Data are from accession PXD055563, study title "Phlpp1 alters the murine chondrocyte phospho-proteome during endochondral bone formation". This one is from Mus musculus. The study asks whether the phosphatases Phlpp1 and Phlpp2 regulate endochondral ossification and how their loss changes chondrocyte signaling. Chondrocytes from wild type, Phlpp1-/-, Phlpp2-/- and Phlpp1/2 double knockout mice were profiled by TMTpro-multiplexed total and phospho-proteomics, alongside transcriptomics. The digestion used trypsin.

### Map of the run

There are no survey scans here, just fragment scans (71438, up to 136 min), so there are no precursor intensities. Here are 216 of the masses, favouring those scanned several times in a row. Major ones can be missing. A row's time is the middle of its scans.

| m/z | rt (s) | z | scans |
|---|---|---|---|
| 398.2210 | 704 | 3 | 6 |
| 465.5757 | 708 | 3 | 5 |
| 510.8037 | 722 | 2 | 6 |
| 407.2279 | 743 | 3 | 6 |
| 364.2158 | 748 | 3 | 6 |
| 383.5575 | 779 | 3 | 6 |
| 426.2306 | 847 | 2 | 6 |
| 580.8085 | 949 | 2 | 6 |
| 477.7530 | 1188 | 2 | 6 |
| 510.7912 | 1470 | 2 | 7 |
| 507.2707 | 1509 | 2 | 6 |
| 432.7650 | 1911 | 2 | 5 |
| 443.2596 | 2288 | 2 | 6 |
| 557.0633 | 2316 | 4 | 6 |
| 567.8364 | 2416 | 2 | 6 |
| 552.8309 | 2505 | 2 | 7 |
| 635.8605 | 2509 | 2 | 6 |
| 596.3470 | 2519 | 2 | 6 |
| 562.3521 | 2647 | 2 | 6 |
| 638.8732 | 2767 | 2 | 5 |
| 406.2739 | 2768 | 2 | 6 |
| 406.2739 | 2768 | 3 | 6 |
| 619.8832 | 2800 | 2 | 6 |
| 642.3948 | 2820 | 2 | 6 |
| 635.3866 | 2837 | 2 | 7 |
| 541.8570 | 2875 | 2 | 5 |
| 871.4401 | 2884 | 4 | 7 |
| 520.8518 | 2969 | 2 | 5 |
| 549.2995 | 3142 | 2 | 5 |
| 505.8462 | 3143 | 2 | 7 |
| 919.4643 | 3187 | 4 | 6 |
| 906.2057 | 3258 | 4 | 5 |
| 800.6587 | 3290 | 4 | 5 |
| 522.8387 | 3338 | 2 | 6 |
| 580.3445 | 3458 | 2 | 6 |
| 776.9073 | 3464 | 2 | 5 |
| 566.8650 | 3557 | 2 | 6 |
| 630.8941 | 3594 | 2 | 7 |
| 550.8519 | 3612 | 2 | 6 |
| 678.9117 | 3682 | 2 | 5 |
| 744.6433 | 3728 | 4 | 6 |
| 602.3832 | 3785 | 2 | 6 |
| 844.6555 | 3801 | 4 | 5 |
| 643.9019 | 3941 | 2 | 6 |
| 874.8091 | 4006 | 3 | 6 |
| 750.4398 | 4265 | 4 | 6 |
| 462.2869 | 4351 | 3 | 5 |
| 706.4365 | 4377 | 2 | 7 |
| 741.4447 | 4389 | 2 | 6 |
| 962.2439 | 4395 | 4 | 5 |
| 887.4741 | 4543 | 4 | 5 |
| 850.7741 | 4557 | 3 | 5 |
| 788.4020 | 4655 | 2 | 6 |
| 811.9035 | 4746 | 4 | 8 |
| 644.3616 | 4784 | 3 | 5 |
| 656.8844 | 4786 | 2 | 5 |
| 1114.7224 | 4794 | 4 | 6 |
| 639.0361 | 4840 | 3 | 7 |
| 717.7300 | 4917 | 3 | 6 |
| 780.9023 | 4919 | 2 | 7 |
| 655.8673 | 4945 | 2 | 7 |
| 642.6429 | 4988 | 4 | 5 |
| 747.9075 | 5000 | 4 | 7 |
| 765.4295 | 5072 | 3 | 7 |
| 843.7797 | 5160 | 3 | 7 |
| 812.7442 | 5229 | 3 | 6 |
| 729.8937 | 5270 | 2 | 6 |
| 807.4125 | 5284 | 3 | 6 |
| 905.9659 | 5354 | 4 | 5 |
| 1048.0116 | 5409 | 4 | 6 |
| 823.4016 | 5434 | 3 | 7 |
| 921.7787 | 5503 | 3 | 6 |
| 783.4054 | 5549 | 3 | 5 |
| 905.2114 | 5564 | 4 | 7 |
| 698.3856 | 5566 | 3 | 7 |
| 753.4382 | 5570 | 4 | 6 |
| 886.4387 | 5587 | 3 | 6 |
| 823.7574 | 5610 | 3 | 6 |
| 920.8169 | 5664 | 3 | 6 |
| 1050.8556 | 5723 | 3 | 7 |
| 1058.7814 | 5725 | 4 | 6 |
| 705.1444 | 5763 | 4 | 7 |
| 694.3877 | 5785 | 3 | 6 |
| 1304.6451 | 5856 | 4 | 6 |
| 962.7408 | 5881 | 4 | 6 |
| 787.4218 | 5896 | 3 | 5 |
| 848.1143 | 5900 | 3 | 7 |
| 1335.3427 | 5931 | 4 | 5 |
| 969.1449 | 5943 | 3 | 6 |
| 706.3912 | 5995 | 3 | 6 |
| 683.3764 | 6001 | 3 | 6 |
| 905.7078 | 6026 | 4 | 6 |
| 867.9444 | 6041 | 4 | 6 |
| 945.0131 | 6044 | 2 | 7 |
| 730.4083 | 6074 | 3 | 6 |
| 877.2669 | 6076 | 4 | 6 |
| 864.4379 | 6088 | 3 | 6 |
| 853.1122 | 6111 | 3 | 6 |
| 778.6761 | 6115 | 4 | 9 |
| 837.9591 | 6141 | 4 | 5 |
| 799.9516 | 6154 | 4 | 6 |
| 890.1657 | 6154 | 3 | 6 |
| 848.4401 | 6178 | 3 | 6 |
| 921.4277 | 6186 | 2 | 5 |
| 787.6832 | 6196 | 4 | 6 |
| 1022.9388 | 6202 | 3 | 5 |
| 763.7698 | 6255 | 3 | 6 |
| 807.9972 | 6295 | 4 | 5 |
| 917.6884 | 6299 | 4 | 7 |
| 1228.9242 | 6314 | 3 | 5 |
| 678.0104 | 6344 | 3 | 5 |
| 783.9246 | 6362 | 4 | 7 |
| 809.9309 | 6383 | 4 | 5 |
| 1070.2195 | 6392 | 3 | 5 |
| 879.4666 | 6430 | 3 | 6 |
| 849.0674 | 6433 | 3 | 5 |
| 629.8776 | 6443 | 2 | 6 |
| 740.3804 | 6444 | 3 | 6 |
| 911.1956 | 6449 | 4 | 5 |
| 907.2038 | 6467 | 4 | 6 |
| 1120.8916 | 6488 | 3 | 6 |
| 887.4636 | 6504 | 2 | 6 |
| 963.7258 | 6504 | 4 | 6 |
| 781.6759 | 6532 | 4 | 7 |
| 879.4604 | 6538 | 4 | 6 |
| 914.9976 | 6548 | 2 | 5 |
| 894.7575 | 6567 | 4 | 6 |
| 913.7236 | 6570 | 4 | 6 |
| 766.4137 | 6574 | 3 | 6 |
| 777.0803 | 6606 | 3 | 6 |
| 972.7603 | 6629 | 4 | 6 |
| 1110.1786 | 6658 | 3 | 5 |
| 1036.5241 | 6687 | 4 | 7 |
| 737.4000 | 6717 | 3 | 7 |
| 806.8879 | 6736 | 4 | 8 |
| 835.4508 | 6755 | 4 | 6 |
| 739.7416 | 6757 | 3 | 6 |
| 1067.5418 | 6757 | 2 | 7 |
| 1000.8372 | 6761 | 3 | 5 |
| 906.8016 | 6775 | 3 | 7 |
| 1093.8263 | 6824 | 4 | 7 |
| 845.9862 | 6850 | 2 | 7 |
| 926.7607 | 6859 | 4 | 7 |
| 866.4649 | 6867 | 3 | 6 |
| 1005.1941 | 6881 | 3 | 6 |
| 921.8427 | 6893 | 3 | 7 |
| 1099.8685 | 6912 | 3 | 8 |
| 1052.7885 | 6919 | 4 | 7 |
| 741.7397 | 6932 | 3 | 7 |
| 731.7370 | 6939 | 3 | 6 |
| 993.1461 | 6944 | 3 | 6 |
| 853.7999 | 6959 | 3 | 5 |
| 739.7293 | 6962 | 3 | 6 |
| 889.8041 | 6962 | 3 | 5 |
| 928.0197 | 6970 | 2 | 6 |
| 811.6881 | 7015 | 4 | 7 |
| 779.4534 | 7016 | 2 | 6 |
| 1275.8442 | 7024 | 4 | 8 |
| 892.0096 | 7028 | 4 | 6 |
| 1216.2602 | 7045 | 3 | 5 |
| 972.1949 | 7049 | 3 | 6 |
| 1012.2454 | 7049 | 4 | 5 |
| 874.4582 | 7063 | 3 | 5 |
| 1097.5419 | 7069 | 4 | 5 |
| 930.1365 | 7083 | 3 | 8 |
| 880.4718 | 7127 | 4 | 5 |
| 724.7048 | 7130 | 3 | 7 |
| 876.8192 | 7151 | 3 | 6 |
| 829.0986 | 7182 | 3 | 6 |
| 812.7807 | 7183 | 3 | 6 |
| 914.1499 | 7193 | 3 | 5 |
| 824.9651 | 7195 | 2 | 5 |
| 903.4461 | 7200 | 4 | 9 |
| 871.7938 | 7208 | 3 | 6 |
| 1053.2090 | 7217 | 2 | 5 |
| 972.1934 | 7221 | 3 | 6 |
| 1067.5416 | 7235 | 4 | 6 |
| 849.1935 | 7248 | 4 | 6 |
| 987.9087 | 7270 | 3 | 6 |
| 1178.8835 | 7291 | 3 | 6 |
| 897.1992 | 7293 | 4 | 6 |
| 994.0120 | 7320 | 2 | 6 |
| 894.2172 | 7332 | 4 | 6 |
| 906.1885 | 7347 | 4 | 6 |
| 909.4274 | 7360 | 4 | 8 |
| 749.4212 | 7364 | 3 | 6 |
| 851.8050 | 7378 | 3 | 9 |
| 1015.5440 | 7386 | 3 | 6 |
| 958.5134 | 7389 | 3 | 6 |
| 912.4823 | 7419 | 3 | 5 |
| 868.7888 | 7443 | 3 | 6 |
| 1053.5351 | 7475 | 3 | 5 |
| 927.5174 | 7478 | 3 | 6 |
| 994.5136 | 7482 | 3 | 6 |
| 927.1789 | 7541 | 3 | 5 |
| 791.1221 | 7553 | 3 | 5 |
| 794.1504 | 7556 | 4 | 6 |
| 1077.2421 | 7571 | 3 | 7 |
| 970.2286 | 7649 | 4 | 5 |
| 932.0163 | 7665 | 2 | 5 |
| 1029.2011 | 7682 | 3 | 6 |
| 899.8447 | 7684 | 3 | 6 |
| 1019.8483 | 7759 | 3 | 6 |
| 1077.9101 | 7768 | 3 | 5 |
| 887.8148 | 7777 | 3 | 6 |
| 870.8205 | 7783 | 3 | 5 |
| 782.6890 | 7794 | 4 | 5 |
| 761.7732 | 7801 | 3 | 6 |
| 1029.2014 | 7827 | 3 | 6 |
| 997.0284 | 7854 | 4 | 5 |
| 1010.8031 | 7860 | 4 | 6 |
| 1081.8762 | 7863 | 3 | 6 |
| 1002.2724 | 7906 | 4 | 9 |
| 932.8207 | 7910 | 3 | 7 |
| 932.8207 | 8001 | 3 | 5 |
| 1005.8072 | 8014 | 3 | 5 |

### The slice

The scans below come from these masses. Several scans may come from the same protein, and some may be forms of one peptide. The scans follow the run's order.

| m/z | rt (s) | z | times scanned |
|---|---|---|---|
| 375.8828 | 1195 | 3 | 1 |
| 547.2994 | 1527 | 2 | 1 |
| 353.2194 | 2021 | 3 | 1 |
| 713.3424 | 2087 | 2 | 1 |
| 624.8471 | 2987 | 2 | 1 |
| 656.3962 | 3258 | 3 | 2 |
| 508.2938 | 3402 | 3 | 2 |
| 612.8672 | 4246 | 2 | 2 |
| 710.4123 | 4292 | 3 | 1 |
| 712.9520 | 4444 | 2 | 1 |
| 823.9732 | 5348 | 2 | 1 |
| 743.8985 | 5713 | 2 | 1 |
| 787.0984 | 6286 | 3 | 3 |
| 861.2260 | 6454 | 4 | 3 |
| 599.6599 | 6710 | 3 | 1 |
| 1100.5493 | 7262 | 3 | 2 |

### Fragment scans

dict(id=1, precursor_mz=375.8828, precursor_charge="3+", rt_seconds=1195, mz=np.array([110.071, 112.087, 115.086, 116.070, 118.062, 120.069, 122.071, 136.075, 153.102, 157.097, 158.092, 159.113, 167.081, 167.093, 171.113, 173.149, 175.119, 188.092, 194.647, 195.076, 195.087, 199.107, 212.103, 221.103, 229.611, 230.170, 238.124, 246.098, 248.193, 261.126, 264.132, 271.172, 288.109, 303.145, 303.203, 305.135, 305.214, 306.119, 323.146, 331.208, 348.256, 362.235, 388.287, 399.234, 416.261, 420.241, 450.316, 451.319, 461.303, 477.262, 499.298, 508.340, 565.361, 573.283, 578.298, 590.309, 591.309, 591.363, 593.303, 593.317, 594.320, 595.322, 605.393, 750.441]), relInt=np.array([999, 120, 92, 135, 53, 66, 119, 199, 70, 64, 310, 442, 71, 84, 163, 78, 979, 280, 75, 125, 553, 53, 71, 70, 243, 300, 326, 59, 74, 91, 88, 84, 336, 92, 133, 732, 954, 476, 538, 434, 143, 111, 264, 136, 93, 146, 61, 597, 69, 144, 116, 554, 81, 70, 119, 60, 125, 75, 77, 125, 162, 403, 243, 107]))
Ions assigned:
110.071,H immonium
167.093,a2
195.087,b2
261.126,b5^2+
303.203,y3^2+
305.135,b3-18
305.214,cleaved tag
306.119,b3-17
323.146,b3
451.319,y1
508.340,y2
605.393,y3
Candidates, best first:
* HGQPTPGK(tmtpro), probability 95%

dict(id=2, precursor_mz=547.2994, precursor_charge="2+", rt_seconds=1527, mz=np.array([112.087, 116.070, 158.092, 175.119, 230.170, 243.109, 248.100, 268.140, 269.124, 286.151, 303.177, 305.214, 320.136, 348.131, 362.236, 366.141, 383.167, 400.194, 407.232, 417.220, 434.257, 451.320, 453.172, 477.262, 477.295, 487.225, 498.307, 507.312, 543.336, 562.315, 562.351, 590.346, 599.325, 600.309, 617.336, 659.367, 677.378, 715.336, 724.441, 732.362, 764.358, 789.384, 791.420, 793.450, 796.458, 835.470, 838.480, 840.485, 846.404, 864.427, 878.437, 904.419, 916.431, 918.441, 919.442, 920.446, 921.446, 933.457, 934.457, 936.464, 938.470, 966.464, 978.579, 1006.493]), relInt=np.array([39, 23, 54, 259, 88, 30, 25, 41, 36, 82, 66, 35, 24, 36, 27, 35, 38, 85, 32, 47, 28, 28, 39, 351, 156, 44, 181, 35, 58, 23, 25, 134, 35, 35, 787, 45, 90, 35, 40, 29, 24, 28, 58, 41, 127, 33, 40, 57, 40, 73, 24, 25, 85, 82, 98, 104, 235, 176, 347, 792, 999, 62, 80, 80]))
Ions assigned:
112.087,R-17 immonium
158.092,y1-17
175.119,y1
286.151,y2-17
303.177,y2
305.214,cleaved tag
362.236,b1
400.194,y3-17
417.220,y3
477.262,b2
487.225,y4-17
562.351,a3
590.346,b3
599.325,y5-18
600.309,y5-17
617.336,y5
659.367,b4-18
677.378,b4
715.336,y6-17
732.362,y6
791.420,b5
Candidates, best first:
* (tmtpro)-GDISNQR, probability 99%

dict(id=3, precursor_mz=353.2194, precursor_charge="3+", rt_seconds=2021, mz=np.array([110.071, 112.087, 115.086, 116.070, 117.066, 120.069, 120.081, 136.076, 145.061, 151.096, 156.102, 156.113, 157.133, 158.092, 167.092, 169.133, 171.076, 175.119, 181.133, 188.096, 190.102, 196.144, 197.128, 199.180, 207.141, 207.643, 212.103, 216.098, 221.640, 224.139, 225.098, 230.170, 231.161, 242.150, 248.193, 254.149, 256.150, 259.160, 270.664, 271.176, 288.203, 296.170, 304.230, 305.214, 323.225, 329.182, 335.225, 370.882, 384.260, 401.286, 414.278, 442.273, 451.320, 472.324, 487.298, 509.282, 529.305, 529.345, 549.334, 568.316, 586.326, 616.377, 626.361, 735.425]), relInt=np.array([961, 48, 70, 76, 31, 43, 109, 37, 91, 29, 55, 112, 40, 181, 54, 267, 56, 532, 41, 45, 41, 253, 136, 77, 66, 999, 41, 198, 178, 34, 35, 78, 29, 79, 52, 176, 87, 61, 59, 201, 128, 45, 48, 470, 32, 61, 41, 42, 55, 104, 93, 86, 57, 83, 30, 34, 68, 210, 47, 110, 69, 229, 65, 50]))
Ions assigned:
110.071,H immonium
112.087,R-17 immonium
117.066,int(SG-28)
145.061,int(SG)
158.092,y1-17
175.119,y1
216.098,int(SGA)
221.640,b1^2+
242.150,int(GAL)
256.150,b2-18^2+
271.176,y2-17
288.203,y2
305.214,cleaved tag
329.182,b4^2+
384.260,y3-17
401.286,y3
414.278,a1
442.273,b1
472.324,y4
529.305,b2
529.345,y5
568.316,b3-18
586.326,b3
616.377,y6
Candidates, best first:
* (tmtpro)-HSGALLR, probability 99%

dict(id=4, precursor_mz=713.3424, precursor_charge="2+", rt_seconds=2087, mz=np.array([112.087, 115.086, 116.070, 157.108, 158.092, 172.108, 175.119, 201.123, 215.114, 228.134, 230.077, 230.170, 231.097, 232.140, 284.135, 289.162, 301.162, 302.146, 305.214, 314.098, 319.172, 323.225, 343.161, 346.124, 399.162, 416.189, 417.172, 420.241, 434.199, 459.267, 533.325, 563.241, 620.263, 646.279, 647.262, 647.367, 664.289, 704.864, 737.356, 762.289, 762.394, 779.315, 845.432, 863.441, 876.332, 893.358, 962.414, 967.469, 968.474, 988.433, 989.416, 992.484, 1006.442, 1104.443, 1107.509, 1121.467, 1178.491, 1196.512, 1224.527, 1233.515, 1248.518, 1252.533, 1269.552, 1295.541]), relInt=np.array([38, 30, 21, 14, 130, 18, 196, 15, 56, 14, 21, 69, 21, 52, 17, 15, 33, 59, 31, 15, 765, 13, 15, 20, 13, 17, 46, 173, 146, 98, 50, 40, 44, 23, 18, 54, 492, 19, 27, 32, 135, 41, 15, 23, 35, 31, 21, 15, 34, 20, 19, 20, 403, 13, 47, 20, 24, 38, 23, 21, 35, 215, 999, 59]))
Ions assigned:
112.087,R-17 immonium
157.108,y1-18
158.092,y1-17
175.119,y1
215.114,y2-17
228.134,int(LN)
230.077,int(ND)
231.097,int(TE)
232.140,y2
301.162,y3-18
302.146,y3-17
305.214,cleaved tag
319.172,y3
343.161,int(LND)
346.124,int(DTE)
416.189,y4-18
417.172,y4-17
420.241,b1
434.199,y4
533.325,b2
563.241,y5
646.279,y6-18
647.262,y6-17
647.367,b3
664.289,y6
762.289,y7-17
762.394,b4
779.315,y7
845.432,b5-18
863.441,b5
876.332,y8-17
893.358,y8
988.433,y9-18
989.416,y9-17
992.484,b6
1006.442,y9
1107.509,b7
Candidates, best first:
* (tmtpro)-DLNDTEDSGR, probability 99%

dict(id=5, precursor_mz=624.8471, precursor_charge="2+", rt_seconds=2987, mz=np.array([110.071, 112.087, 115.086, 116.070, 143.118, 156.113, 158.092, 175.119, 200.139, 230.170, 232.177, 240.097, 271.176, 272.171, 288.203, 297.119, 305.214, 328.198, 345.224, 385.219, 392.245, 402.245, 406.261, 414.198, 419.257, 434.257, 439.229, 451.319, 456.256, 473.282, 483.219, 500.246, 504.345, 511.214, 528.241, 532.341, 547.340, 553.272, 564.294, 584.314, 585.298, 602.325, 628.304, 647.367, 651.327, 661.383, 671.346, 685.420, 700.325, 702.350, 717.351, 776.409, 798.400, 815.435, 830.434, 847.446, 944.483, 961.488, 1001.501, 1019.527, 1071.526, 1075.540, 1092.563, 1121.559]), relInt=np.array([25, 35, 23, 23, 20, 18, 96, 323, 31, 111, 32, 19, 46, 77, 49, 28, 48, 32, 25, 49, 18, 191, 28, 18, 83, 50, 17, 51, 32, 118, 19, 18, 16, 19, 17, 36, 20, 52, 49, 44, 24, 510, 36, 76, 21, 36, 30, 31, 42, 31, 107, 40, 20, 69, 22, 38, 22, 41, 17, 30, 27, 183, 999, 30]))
Ions assigned:
112.087,R-17 immonium
158.092,y1-17
175.119,y1
271.176,y2-17
288.203,y2
305.214,cleaved tag
385.219,y3-17
402.245,y3
406.261,a1
414.198,int(ADNI)
434.257,b1
500.246,y4-17
547.340,b2
628.304,y6-17
661.383,b4
702.350,y7
815.435,y8
847.446,b6
961.488,b7
Candidates, best first:
* (tmtpro)-ELGGADNIR, probability 98%

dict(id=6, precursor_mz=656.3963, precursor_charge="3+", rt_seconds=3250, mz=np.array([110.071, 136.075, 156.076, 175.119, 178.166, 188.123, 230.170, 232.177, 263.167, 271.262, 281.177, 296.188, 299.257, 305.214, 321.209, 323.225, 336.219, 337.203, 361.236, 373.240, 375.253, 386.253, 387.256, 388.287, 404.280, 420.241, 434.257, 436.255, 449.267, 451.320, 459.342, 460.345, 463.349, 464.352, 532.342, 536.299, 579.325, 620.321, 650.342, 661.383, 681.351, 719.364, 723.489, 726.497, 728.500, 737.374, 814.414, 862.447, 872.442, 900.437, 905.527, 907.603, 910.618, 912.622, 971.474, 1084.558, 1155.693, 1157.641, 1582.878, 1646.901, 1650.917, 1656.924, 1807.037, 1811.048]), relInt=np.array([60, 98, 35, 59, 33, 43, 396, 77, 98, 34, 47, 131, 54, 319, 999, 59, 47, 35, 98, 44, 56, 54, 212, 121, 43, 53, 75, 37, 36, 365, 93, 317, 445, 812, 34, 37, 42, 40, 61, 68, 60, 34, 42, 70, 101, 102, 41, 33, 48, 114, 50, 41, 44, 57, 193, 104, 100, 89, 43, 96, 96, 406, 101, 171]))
Ions assigned:
136.075,Y immonium
305.214,cleaved tag
449.267,b2
451.320,y1
536.299,b3
650.342,b4
719.364,b5-18
737.374,b5
872.442,a6
900.437,b6
971.474,b7
1084.558,b8
Candidates, best first:
* (tmtpro)-GSSNSYAIK(tmtpro)K(tmtpro), probability 90%

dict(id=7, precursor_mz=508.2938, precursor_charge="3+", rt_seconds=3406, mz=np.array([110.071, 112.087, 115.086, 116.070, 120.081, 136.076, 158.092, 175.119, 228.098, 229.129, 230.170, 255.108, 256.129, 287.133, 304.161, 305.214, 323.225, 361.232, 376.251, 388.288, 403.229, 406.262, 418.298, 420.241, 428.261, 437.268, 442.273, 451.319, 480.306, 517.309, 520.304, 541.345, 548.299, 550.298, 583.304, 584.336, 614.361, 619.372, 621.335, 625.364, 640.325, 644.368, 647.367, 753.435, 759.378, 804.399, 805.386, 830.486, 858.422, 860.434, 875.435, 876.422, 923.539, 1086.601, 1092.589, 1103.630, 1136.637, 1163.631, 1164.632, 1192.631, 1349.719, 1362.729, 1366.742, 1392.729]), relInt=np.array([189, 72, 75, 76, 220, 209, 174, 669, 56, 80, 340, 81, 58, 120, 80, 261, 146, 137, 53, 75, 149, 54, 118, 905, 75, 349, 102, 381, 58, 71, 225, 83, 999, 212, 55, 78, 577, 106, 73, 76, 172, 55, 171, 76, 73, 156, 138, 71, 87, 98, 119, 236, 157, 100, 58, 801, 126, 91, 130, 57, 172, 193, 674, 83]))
Ions assigned:
112.087,R-17 immonium
136.076,Y immonium
158.092,y1-17
175.119,y1
229.129,y2-17
256.129,int(PSA)
305.214,cleaved tag
420.241,b1
442.273,y8^2+
517.309,y5
583.304,b2
614.361,y6
640.325,b3
753.435,y7-17
923.539,y9-17
1086.601,y10-17
1103.630,y10
1136.637,a8
1164.632,b8
Candidates, best first:
* (tmtpro)-DYGLRPSAIAR, probability 99%

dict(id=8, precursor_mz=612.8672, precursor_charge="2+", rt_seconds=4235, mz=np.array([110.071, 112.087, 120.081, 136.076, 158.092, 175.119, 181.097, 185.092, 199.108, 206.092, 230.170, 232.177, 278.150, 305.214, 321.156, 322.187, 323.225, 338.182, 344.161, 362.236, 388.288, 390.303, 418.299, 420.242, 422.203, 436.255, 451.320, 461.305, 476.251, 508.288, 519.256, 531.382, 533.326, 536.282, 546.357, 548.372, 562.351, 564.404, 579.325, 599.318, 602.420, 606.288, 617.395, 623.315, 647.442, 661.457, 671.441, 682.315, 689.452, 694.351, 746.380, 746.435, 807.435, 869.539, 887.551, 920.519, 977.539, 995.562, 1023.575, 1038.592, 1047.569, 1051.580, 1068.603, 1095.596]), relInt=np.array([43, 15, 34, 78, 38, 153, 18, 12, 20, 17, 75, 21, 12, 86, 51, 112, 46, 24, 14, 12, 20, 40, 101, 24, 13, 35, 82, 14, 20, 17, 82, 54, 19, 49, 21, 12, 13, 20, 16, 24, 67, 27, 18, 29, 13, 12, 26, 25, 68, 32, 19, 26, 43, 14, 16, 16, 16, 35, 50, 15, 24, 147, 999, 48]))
Ions assigned:
112.087,R-17 immonium
136.076,Y immonium
158.092,y1-17
175.119,y1
305.214,cleaved tag
321.156,y2-17
338.182,y2
390.303,a1
418.299,b1
422.203,y3-17
519.256,y4-17
531.382,b2
536.282,y4
602.420,b3
606.288,y5-17
623.315,y5
661.457,a4
671.441,b4-18
689.452,b4
694.351,y6
807.435,y7
869.539,b6-18
887.551,b6
Candidates, best first:
* (tmtpro)-LLASPTYR, probability 99%

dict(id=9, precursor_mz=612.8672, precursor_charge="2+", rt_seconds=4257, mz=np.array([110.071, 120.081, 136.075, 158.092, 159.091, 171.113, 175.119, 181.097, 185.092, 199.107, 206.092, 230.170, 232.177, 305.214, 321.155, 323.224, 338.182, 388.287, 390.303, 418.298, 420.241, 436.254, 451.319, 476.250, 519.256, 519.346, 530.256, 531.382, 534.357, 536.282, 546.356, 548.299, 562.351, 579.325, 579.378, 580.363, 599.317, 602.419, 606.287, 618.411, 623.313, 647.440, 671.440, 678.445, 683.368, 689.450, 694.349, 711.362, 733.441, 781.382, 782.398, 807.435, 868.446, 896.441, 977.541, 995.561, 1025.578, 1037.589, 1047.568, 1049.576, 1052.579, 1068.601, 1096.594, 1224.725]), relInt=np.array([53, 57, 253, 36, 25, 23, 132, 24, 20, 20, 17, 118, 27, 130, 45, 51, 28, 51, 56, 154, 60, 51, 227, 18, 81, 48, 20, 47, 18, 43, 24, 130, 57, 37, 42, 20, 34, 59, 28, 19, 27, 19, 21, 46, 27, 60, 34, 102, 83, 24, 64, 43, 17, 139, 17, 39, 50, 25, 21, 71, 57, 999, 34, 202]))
Same precursor as scan 8 and at about the same time. Shared peaks include that scan's b3, b4, y1, y2, y4, y5, y6 and y7.
Ions assigned:
136.075,Y immonium
158.092,y1-17
175.119,y1
305.214,cleaved tag
321.155,y2-17
338.182,y2
390.303,a1
418.298,b1
519.256,y4-17
531.382,b2
536.282,y4
602.419,b3
606.287,y5-17
623.313,y5
671.440,b4-18
689.450,b4
694.349,y6
807.435,y7
1224.725,precursor
Candidates, best first:
* (tmtpro)-LLASPTYR, probability 99%
Apparently also in the isolation window: (tmtpro)-DQYANYVVQK(tmtpro) (3+, m/z 612.68): y1 451.319, b2 548.299, y2 579.378, y3 678.445, b3 711.362, b4 782.398, b5 896.441

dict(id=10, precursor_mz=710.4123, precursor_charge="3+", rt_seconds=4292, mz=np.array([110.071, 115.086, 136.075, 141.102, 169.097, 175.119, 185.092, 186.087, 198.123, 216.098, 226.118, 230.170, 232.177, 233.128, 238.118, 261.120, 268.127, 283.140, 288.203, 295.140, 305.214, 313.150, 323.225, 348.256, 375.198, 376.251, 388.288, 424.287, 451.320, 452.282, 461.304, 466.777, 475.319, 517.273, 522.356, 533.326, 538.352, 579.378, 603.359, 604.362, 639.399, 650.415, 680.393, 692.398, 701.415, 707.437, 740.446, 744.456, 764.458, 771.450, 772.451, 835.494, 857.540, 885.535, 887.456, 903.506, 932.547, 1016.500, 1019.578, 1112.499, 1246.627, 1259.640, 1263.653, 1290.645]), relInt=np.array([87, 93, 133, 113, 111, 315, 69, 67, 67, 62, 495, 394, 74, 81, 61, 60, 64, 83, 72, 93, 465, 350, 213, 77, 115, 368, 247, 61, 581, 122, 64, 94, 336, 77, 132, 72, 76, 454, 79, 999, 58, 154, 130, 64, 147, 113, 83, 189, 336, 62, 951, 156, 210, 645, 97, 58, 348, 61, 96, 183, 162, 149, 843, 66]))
Ions assigned:
141.102,int(PA-28)
169.097,int(PA)
185.092,int(SP)
186.087,int(AGG)
198.123,int(PQ-28)
216.098,int(QS)
226.118,int(PQ)
283.140,int(PAGG)
295.140,int(PQS-18)
305.214,cleaved tag
313.150,int(PQS)
348.256,a1
376.251,b1
451.320,y1
466.777,y8^2+
475.319,b2
522.356,y2
579.378,y3
604.362,b3
650.415,y4
701.415,b4
707.437,y5
744.456,a5
764.458,y6
772.451,b5
835.494,y7
857.540,a6
885.535,b6
932.547,y8
1019.578,y9
Candidates, best first:
* (tmtpro)-AVEPALPQSPAGGAGAK(tmtpro), probability 99%

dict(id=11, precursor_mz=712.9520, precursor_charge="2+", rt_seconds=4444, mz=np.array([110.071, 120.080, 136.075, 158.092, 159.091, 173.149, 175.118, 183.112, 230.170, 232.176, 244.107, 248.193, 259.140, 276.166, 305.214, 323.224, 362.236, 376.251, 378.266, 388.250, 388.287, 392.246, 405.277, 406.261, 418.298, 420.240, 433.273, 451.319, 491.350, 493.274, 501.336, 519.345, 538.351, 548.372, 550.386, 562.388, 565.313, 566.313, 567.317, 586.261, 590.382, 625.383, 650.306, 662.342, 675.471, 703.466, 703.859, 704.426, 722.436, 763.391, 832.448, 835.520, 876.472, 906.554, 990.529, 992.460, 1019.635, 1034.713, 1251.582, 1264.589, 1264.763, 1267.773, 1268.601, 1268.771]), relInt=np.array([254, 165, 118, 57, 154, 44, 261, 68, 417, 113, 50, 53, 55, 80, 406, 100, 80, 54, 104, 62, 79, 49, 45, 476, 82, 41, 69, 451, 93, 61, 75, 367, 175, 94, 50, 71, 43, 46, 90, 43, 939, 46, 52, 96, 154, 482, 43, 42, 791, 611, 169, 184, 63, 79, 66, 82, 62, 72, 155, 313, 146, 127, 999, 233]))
Ions assigned:
305.214,cleaved tag
378.266,a1
406.261,b1
451.319,y1
491.350,a2
501.336,b2-18
519.345,b2
538.351,y2
562.388,a3
590.382,b3
625.383,y3
675.471,a4
703.466,b4
704.426,y4-18
722.436,y4
835.520,y5
906.554,y6
1019.635,y7
Candidates, best first:
* (tmtpro)-TIALPSSK(tmtpro), probability 99%
Apparently also in the isolation window: (tmtpro)-QGGDLGWMTR (2+, m/z 712.87): y1 175.118, y2 276.166, y5 650.306, b4 662.342, y6 763.391, b6 832.448, y9 992.460

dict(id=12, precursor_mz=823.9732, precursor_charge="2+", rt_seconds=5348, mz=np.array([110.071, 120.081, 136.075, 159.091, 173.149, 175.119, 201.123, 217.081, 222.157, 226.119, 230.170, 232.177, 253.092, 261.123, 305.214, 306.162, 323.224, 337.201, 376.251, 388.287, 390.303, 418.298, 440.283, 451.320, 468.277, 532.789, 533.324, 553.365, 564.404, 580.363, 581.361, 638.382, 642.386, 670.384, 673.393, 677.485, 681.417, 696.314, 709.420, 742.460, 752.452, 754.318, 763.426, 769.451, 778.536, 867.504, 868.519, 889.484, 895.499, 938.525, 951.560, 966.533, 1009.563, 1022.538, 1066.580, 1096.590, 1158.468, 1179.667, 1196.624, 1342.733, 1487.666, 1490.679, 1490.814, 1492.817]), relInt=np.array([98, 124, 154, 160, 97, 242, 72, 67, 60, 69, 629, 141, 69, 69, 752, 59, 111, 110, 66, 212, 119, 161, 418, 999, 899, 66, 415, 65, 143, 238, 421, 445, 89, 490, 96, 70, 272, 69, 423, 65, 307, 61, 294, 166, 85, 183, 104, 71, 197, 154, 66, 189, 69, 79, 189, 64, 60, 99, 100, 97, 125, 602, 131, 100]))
Ions assigned:
136.075,Y immonium
159.091,W immonium
305.214,cleaved tag
440.283,a1
451.320,y1
468.277,b1
553.365,a2
580.363,y2
581.361,b2
638.382,b3
709.420,b4
752.452,y4
867.504,a5
895.499,b5
938.525,y5
966.533,b6
1009.563,y6
1066.580,y7
1179.667,y8
1196.624,b8
Candidates, best first:
* (tmtpro)-YLGAWATEK(tmtpro), probability 99%

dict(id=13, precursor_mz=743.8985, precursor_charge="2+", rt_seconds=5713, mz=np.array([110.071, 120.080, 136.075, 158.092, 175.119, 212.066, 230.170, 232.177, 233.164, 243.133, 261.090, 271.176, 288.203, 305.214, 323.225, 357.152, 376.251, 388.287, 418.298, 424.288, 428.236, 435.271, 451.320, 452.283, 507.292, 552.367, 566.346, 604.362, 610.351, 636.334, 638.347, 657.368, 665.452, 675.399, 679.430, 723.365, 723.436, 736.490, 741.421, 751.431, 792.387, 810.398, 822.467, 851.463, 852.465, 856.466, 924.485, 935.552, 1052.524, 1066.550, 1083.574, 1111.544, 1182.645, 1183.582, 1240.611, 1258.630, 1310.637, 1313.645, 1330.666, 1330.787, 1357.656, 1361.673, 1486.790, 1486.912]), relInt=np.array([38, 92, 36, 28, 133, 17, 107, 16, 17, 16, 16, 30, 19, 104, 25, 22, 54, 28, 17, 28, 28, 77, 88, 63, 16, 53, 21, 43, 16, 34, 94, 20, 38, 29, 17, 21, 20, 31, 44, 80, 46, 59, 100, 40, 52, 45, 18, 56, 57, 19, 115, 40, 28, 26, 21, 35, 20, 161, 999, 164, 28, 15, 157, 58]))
Ions assigned:
120.080,F immonium
158.092,y1-17
175.119,y1
271.176,y2-17
288.203,y2
305.214,cleaved tag
376.251,b1
435.271,y3
507.292,b2
636.334,b3
723.365,b4
792.387,b5-18
810.398,b5
851.463,y7
1052.524,b7
1111.544,y9
1486.790,precursor
Candidates, best first:
* (tmtpro)-AMESSLEFLR, probability 99%

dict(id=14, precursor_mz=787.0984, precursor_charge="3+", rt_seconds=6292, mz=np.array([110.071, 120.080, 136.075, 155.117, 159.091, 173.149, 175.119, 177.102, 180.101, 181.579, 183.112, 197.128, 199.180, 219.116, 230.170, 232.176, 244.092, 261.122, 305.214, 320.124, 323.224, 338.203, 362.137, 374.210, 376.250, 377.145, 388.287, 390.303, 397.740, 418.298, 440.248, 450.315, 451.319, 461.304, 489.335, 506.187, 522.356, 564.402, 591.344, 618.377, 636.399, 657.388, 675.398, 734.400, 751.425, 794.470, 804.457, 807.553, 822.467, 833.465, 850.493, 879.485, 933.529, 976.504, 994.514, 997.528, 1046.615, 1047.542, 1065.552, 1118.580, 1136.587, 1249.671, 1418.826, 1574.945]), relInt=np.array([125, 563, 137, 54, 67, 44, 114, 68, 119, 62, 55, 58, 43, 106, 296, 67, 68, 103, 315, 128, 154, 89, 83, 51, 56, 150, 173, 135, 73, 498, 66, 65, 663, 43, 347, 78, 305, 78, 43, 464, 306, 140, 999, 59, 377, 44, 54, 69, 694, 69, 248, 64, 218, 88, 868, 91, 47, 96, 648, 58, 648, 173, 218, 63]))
Ions assigned:
120.080,F immonium
244.092,int(GDA)
305.214,cleaved tag
320.124,int(FGD)
362.137,int(M(ox)VD)
374.210,int(LIM(ox))
377.145,int(GFGD)
390.303,a1
418.298,b1
451.319,y1
489.335,b2
522.356,y2
618.377,b3
636.399,y3
657.388,b4-18
675.398,b4
734.400,y4-17
751.425,y4
794.470,a5
804.457,b5-18
822.467,b5
833.465,y5-17
850.493,y5
879.485,b6
933.529,y6-64
976.504,b7-18
994.514,b7
997.528,y6
1046.615,y7-64
1047.542,b8-18
1065.552,b8
1118.580,b9-18
1136.587,b9
1249.671,b10
Candidates, best first:
* (tmtpro)-IAEGFGDAALIM(ox)VDNAK(tmtpro), probability 99%

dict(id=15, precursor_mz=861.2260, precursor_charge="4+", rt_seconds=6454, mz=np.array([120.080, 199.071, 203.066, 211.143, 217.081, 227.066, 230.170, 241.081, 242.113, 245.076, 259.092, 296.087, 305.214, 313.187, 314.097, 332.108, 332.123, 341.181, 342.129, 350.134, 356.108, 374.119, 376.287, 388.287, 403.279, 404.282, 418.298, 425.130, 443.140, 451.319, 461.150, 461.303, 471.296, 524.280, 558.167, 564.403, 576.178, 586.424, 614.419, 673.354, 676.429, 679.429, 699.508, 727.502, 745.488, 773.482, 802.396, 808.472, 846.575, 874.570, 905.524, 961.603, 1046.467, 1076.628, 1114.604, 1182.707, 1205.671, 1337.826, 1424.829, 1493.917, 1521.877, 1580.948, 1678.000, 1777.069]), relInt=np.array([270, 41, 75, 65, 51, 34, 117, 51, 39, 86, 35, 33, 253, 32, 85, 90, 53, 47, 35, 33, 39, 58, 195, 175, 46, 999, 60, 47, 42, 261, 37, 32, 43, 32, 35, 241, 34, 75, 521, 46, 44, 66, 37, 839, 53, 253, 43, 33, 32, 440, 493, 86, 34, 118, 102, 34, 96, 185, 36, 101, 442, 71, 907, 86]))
Ions assigned:
120.080,F immonium
199.071,int(SE-18)
203.066,int(SD)
211.143,int(PL)
217.081,int(SE)
227.066,int(DE-18)
241.081,int(EE-18)
242.113,int(PSG)
245.076,int(DE)
259.092,int(EE)
305.214,cleaved tag
314.097,int(SDE-18)
332.108,int(SDE)
332.123,int(FSD-18)
341.181,int(VPSG)
342.129,int(PED)
350.134,int(FSD)
356.108,int(DEE-18)
374.119,int(DEE)
376.287,a1
404.282,b1
451.319,y1
461.150,int(SDEE)
471.296,int(PLLF)
564.403,y2
586.424,a3
614.419,b3
673.354,int(PLLFSD)
676.429,int(SGVK(tmtpro))
679.429,y3
699.508,a4
727.502,b4
773.482,int(PSGVK(tmtpro))
808.472,y4
846.575,a5
874.570,b5
905.524,y5
961.603,b6
1076.628,b7
1205.671,b8
1337.826,y6
1493.917,y8
1580.948,y9
1678.000,y10
1777.069,y11
Candidates, best first:
* (tmtpro)-VPLLFSDEEDSEVPSGVK(tmtpro)PEDLK(tmtpro), probability 99%

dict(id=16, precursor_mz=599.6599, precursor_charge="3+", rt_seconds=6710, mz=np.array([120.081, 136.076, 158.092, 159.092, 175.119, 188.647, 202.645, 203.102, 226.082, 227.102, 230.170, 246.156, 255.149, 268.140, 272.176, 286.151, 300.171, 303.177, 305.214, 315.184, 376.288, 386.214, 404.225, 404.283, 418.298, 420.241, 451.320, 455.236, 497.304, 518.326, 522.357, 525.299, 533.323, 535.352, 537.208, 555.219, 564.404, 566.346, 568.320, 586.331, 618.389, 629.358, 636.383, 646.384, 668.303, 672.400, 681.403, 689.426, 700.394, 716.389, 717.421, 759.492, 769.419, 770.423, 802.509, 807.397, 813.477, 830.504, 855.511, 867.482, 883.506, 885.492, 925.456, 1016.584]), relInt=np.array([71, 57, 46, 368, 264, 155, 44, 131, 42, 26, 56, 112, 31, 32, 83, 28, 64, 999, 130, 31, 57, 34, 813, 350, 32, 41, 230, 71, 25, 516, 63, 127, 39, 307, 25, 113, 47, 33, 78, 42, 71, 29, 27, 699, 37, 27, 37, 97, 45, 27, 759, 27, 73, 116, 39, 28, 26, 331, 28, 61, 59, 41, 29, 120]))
Ions assigned:
158.092,y1-17
159.092,W immonium
175.119,y1
246.156,y2
272.176,int(IW-28)
286.151,y3-17
300.171,int(IW)
303.177,y3
305.214,cleaved tag
376.288,a1
386.214,y4-18
404.225,y4
404.283,b1
518.326,b2
537.208,y5-18
555.219,y5
618.389,a3
629.358,b3-17
646.384,b3
668.303,y6
689.426,a4
700.394,b4-17
717.421,b4
802.509,a5
813.477,b5-17
830.504,b5
1016.584,b6
Candidates, best first:
* (tmtpro)-VNQAIWLLC(triox)TGAR, probability 90%

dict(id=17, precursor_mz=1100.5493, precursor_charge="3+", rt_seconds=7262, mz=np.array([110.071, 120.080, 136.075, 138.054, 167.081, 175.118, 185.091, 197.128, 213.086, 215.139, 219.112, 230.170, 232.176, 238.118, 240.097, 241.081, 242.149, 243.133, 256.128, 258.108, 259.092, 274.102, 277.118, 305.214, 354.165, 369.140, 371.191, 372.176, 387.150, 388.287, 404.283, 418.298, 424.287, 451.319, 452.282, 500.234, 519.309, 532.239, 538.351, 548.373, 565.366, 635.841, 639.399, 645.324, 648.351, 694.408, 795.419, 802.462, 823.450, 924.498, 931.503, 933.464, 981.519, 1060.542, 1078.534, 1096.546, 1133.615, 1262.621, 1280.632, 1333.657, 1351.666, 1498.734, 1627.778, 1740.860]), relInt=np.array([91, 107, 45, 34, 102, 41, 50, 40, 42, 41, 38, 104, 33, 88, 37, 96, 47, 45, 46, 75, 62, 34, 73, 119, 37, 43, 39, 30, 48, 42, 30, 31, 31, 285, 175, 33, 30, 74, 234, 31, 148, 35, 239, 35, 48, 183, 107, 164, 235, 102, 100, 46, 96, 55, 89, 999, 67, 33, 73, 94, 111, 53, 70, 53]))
Ions assigned:
120.080,F immonium
136.075,Y immonium
167.081,int(PS-18)
185.091,int(PS)
213.086,int(DP)
215.139,int(LE-28)
219.112,int(AF)
238.118,int(PSA-18)
240.097,int(QE-18)
241.081,int(EE-18)
242.149,int(IQ)
243.133,int(LE)
256.128,int(PSA)
258.108,int(QE)
259.092,int(EE)
274.102,int(TGD)
277.118,int(FE)
305.214,cleaved tag
354.165,int(LEE-18)
369.140,int(QEE-18)
371.191,int(EIQ)
372.176,int(LEE)
387.150,int(QEE)
424.287,a1
451.319,y1
452.282,b1
500.234,int(EIQE)
532.239,int(PSAFE)
538.351,y2
565.366,b2
639.399,y3
645.324,int(PSAFEI)
694.408,b3
802.462,y4
823.450,b4
924.498,b5
931.503,y5
981.519,b6
1060.542,y6
1078.534,b7-18
1096.546,b7
1262.621,b9-18
1280.632,b9
1333.657,b10-18
1351.666,b10
1498.734,b11
1627.778,b12
1740.860,b13
Candidates, best first:
* (tmtpro)-FLEETGDPSAFEIQEELEEYTSK(tmtpro), probability 99%

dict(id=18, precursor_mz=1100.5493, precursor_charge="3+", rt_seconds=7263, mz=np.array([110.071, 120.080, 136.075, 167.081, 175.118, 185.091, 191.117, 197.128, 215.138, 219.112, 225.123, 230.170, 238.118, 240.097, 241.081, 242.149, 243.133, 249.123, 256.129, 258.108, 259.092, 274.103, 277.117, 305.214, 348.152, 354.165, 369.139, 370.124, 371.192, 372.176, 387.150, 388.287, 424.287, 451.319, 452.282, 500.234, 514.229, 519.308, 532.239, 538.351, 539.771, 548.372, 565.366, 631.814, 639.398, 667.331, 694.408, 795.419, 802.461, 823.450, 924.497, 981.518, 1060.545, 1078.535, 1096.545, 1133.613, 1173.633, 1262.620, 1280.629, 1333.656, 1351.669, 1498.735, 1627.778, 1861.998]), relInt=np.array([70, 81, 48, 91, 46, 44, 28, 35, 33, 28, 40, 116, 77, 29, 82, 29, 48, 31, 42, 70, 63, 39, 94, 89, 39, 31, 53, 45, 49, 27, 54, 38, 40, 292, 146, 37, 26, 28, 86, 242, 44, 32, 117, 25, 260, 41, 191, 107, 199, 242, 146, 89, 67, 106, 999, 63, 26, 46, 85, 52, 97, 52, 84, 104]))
Same precursor as scan 17 and at about the same time. Shared peaks include scan 17's b10, b11, b12, y1, y2, y3, y4 and y6.
Ions assigned:
120.080,F immonium
136.075,Y immonium
167.081,int(PS-18)
185.091,int(PS)
191.117,int(AF-28)
215.138,int(LE-28)
219.112,int(AF)
225.123,int(LE-18)
238.118,int(PSA-18)
240.097,int(QE-18)
241.081,int(EE-18)
242.149,int(IQ)
243.133,int(LE)
249.123,int(FE-28)
256.129,int(PSA)
258.108,int(QE)
259.092,int(EE)
274.103,int(TGD)
277.117,int(FE)
305.214,cleaved tag
348.152,int(AFE)
354.165,int(LEE-18)
369.139,int(QEE-18)
371.192,int(EIQ)
372.176,int(LEE)
387.150,int(QEE)
424.287,a1
451.319,y1
452.282,b1
500.234,int(EIQE)
532.239,int(PSAFE)
538.351,y2
565.366,b2
639.398,y3
694.408,b3
802.461,y4
823.450,b4
924.497,b5
981.518,b6
1060.545,y6
1078.535,b7-18
1096.545,b7
1173.633,y7
1262.620,b9-18
1280.629,b9
1333.656,b10-18
1351.669,b10
1498.735,b11
1627.778,b12
Candidates, best first:
* (tmtpro)-FLEETGDPSAFEIQEELEEYTSK(tmtpro), probability 99%

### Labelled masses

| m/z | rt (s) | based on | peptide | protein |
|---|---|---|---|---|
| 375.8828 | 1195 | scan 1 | HGQPTPGK(tmtpro) | Washc2 |
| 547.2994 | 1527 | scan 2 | (tmtpro)-GDISNQR | Washc2 |
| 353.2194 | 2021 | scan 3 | (tmtpro)-HSGALLR | Polr1a |
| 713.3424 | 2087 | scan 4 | (tmtpro)-DLNDTEDSGR | Polr1a |
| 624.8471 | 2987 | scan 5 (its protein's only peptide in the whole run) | (tmtpro)-ELGGADNIR | Arl15 (rests on one peptide) |
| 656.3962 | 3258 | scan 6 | (tmtpro)-GSSNSYAIK(tmtpro)K(tmtpro) | Rps5 |
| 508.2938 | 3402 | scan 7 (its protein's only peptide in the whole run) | (tmtpro)-DYGLRPSAIAR | Tmem238 (rests on one peptide) |
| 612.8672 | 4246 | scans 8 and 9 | (tmtpro)-LLASPTYR | Slx9 |
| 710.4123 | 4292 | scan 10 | (tmtpro)-AVEPALPQSPAGGAGAK(tmtpro) | Slx9 |
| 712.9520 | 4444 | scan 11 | (tmtpro)-TIALPSSK(tmtpro) | Washc2 |
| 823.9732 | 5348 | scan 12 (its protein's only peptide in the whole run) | (tmtpro)-YLGAWATEK(tmtpro) | Gga2 (rests on one peptide) |
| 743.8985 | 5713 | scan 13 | (tmtpro)-AMESSLEFLR | Scpep1 |
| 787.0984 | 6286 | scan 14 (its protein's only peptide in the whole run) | (tmtpro)-IAEGFGDAALIM(ox)VDNAK(tmtpro) | Emc8 (rests on one peptide) |
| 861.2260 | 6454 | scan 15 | (tmtpro)-VPLLFSDEEDSEVPSGVK(tmtpro)PEDLK(tmtpro) | Washc2 |
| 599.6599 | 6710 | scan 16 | (tmtpro)-VNQAIWLLC(triox)TGAR | Rps5 |
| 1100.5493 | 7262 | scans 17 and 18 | (tmtpro)-FLEETGDPSAFEIQEELEEYTSK(tmtpro) | Polr1a |

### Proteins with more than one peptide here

- Scans 1, 2, 11 and 15: 4 peptides of WASH complex subunit 2 (Washc2, Q6PGL7). These scans cover residues 295-301, 424-431, 510-517 and 718-740 of its 1334 residues.
- Scans 3, 4, 17 and 18: 3 peptides of DNA-directed RNA polymerase I subunit RPA1 (Polr1a, O35134). These scans cover residues 145-167, 1086-1092 and 1383-1392 of its 1717 residues.
- Scans 6 and 16: 2 peptides of Small ribosomal subunit protein uS7 (Rps5, P97461). These scans cover residues 147-159 and 183-192 of its 204 residues.
- Scans 8, 9 and 10: 2 peptides of Ribosome biogenesis protein SLX9 homolog (Slx9, P58468). These scans cover residues 30-46 and 189-196 of its 219 residues.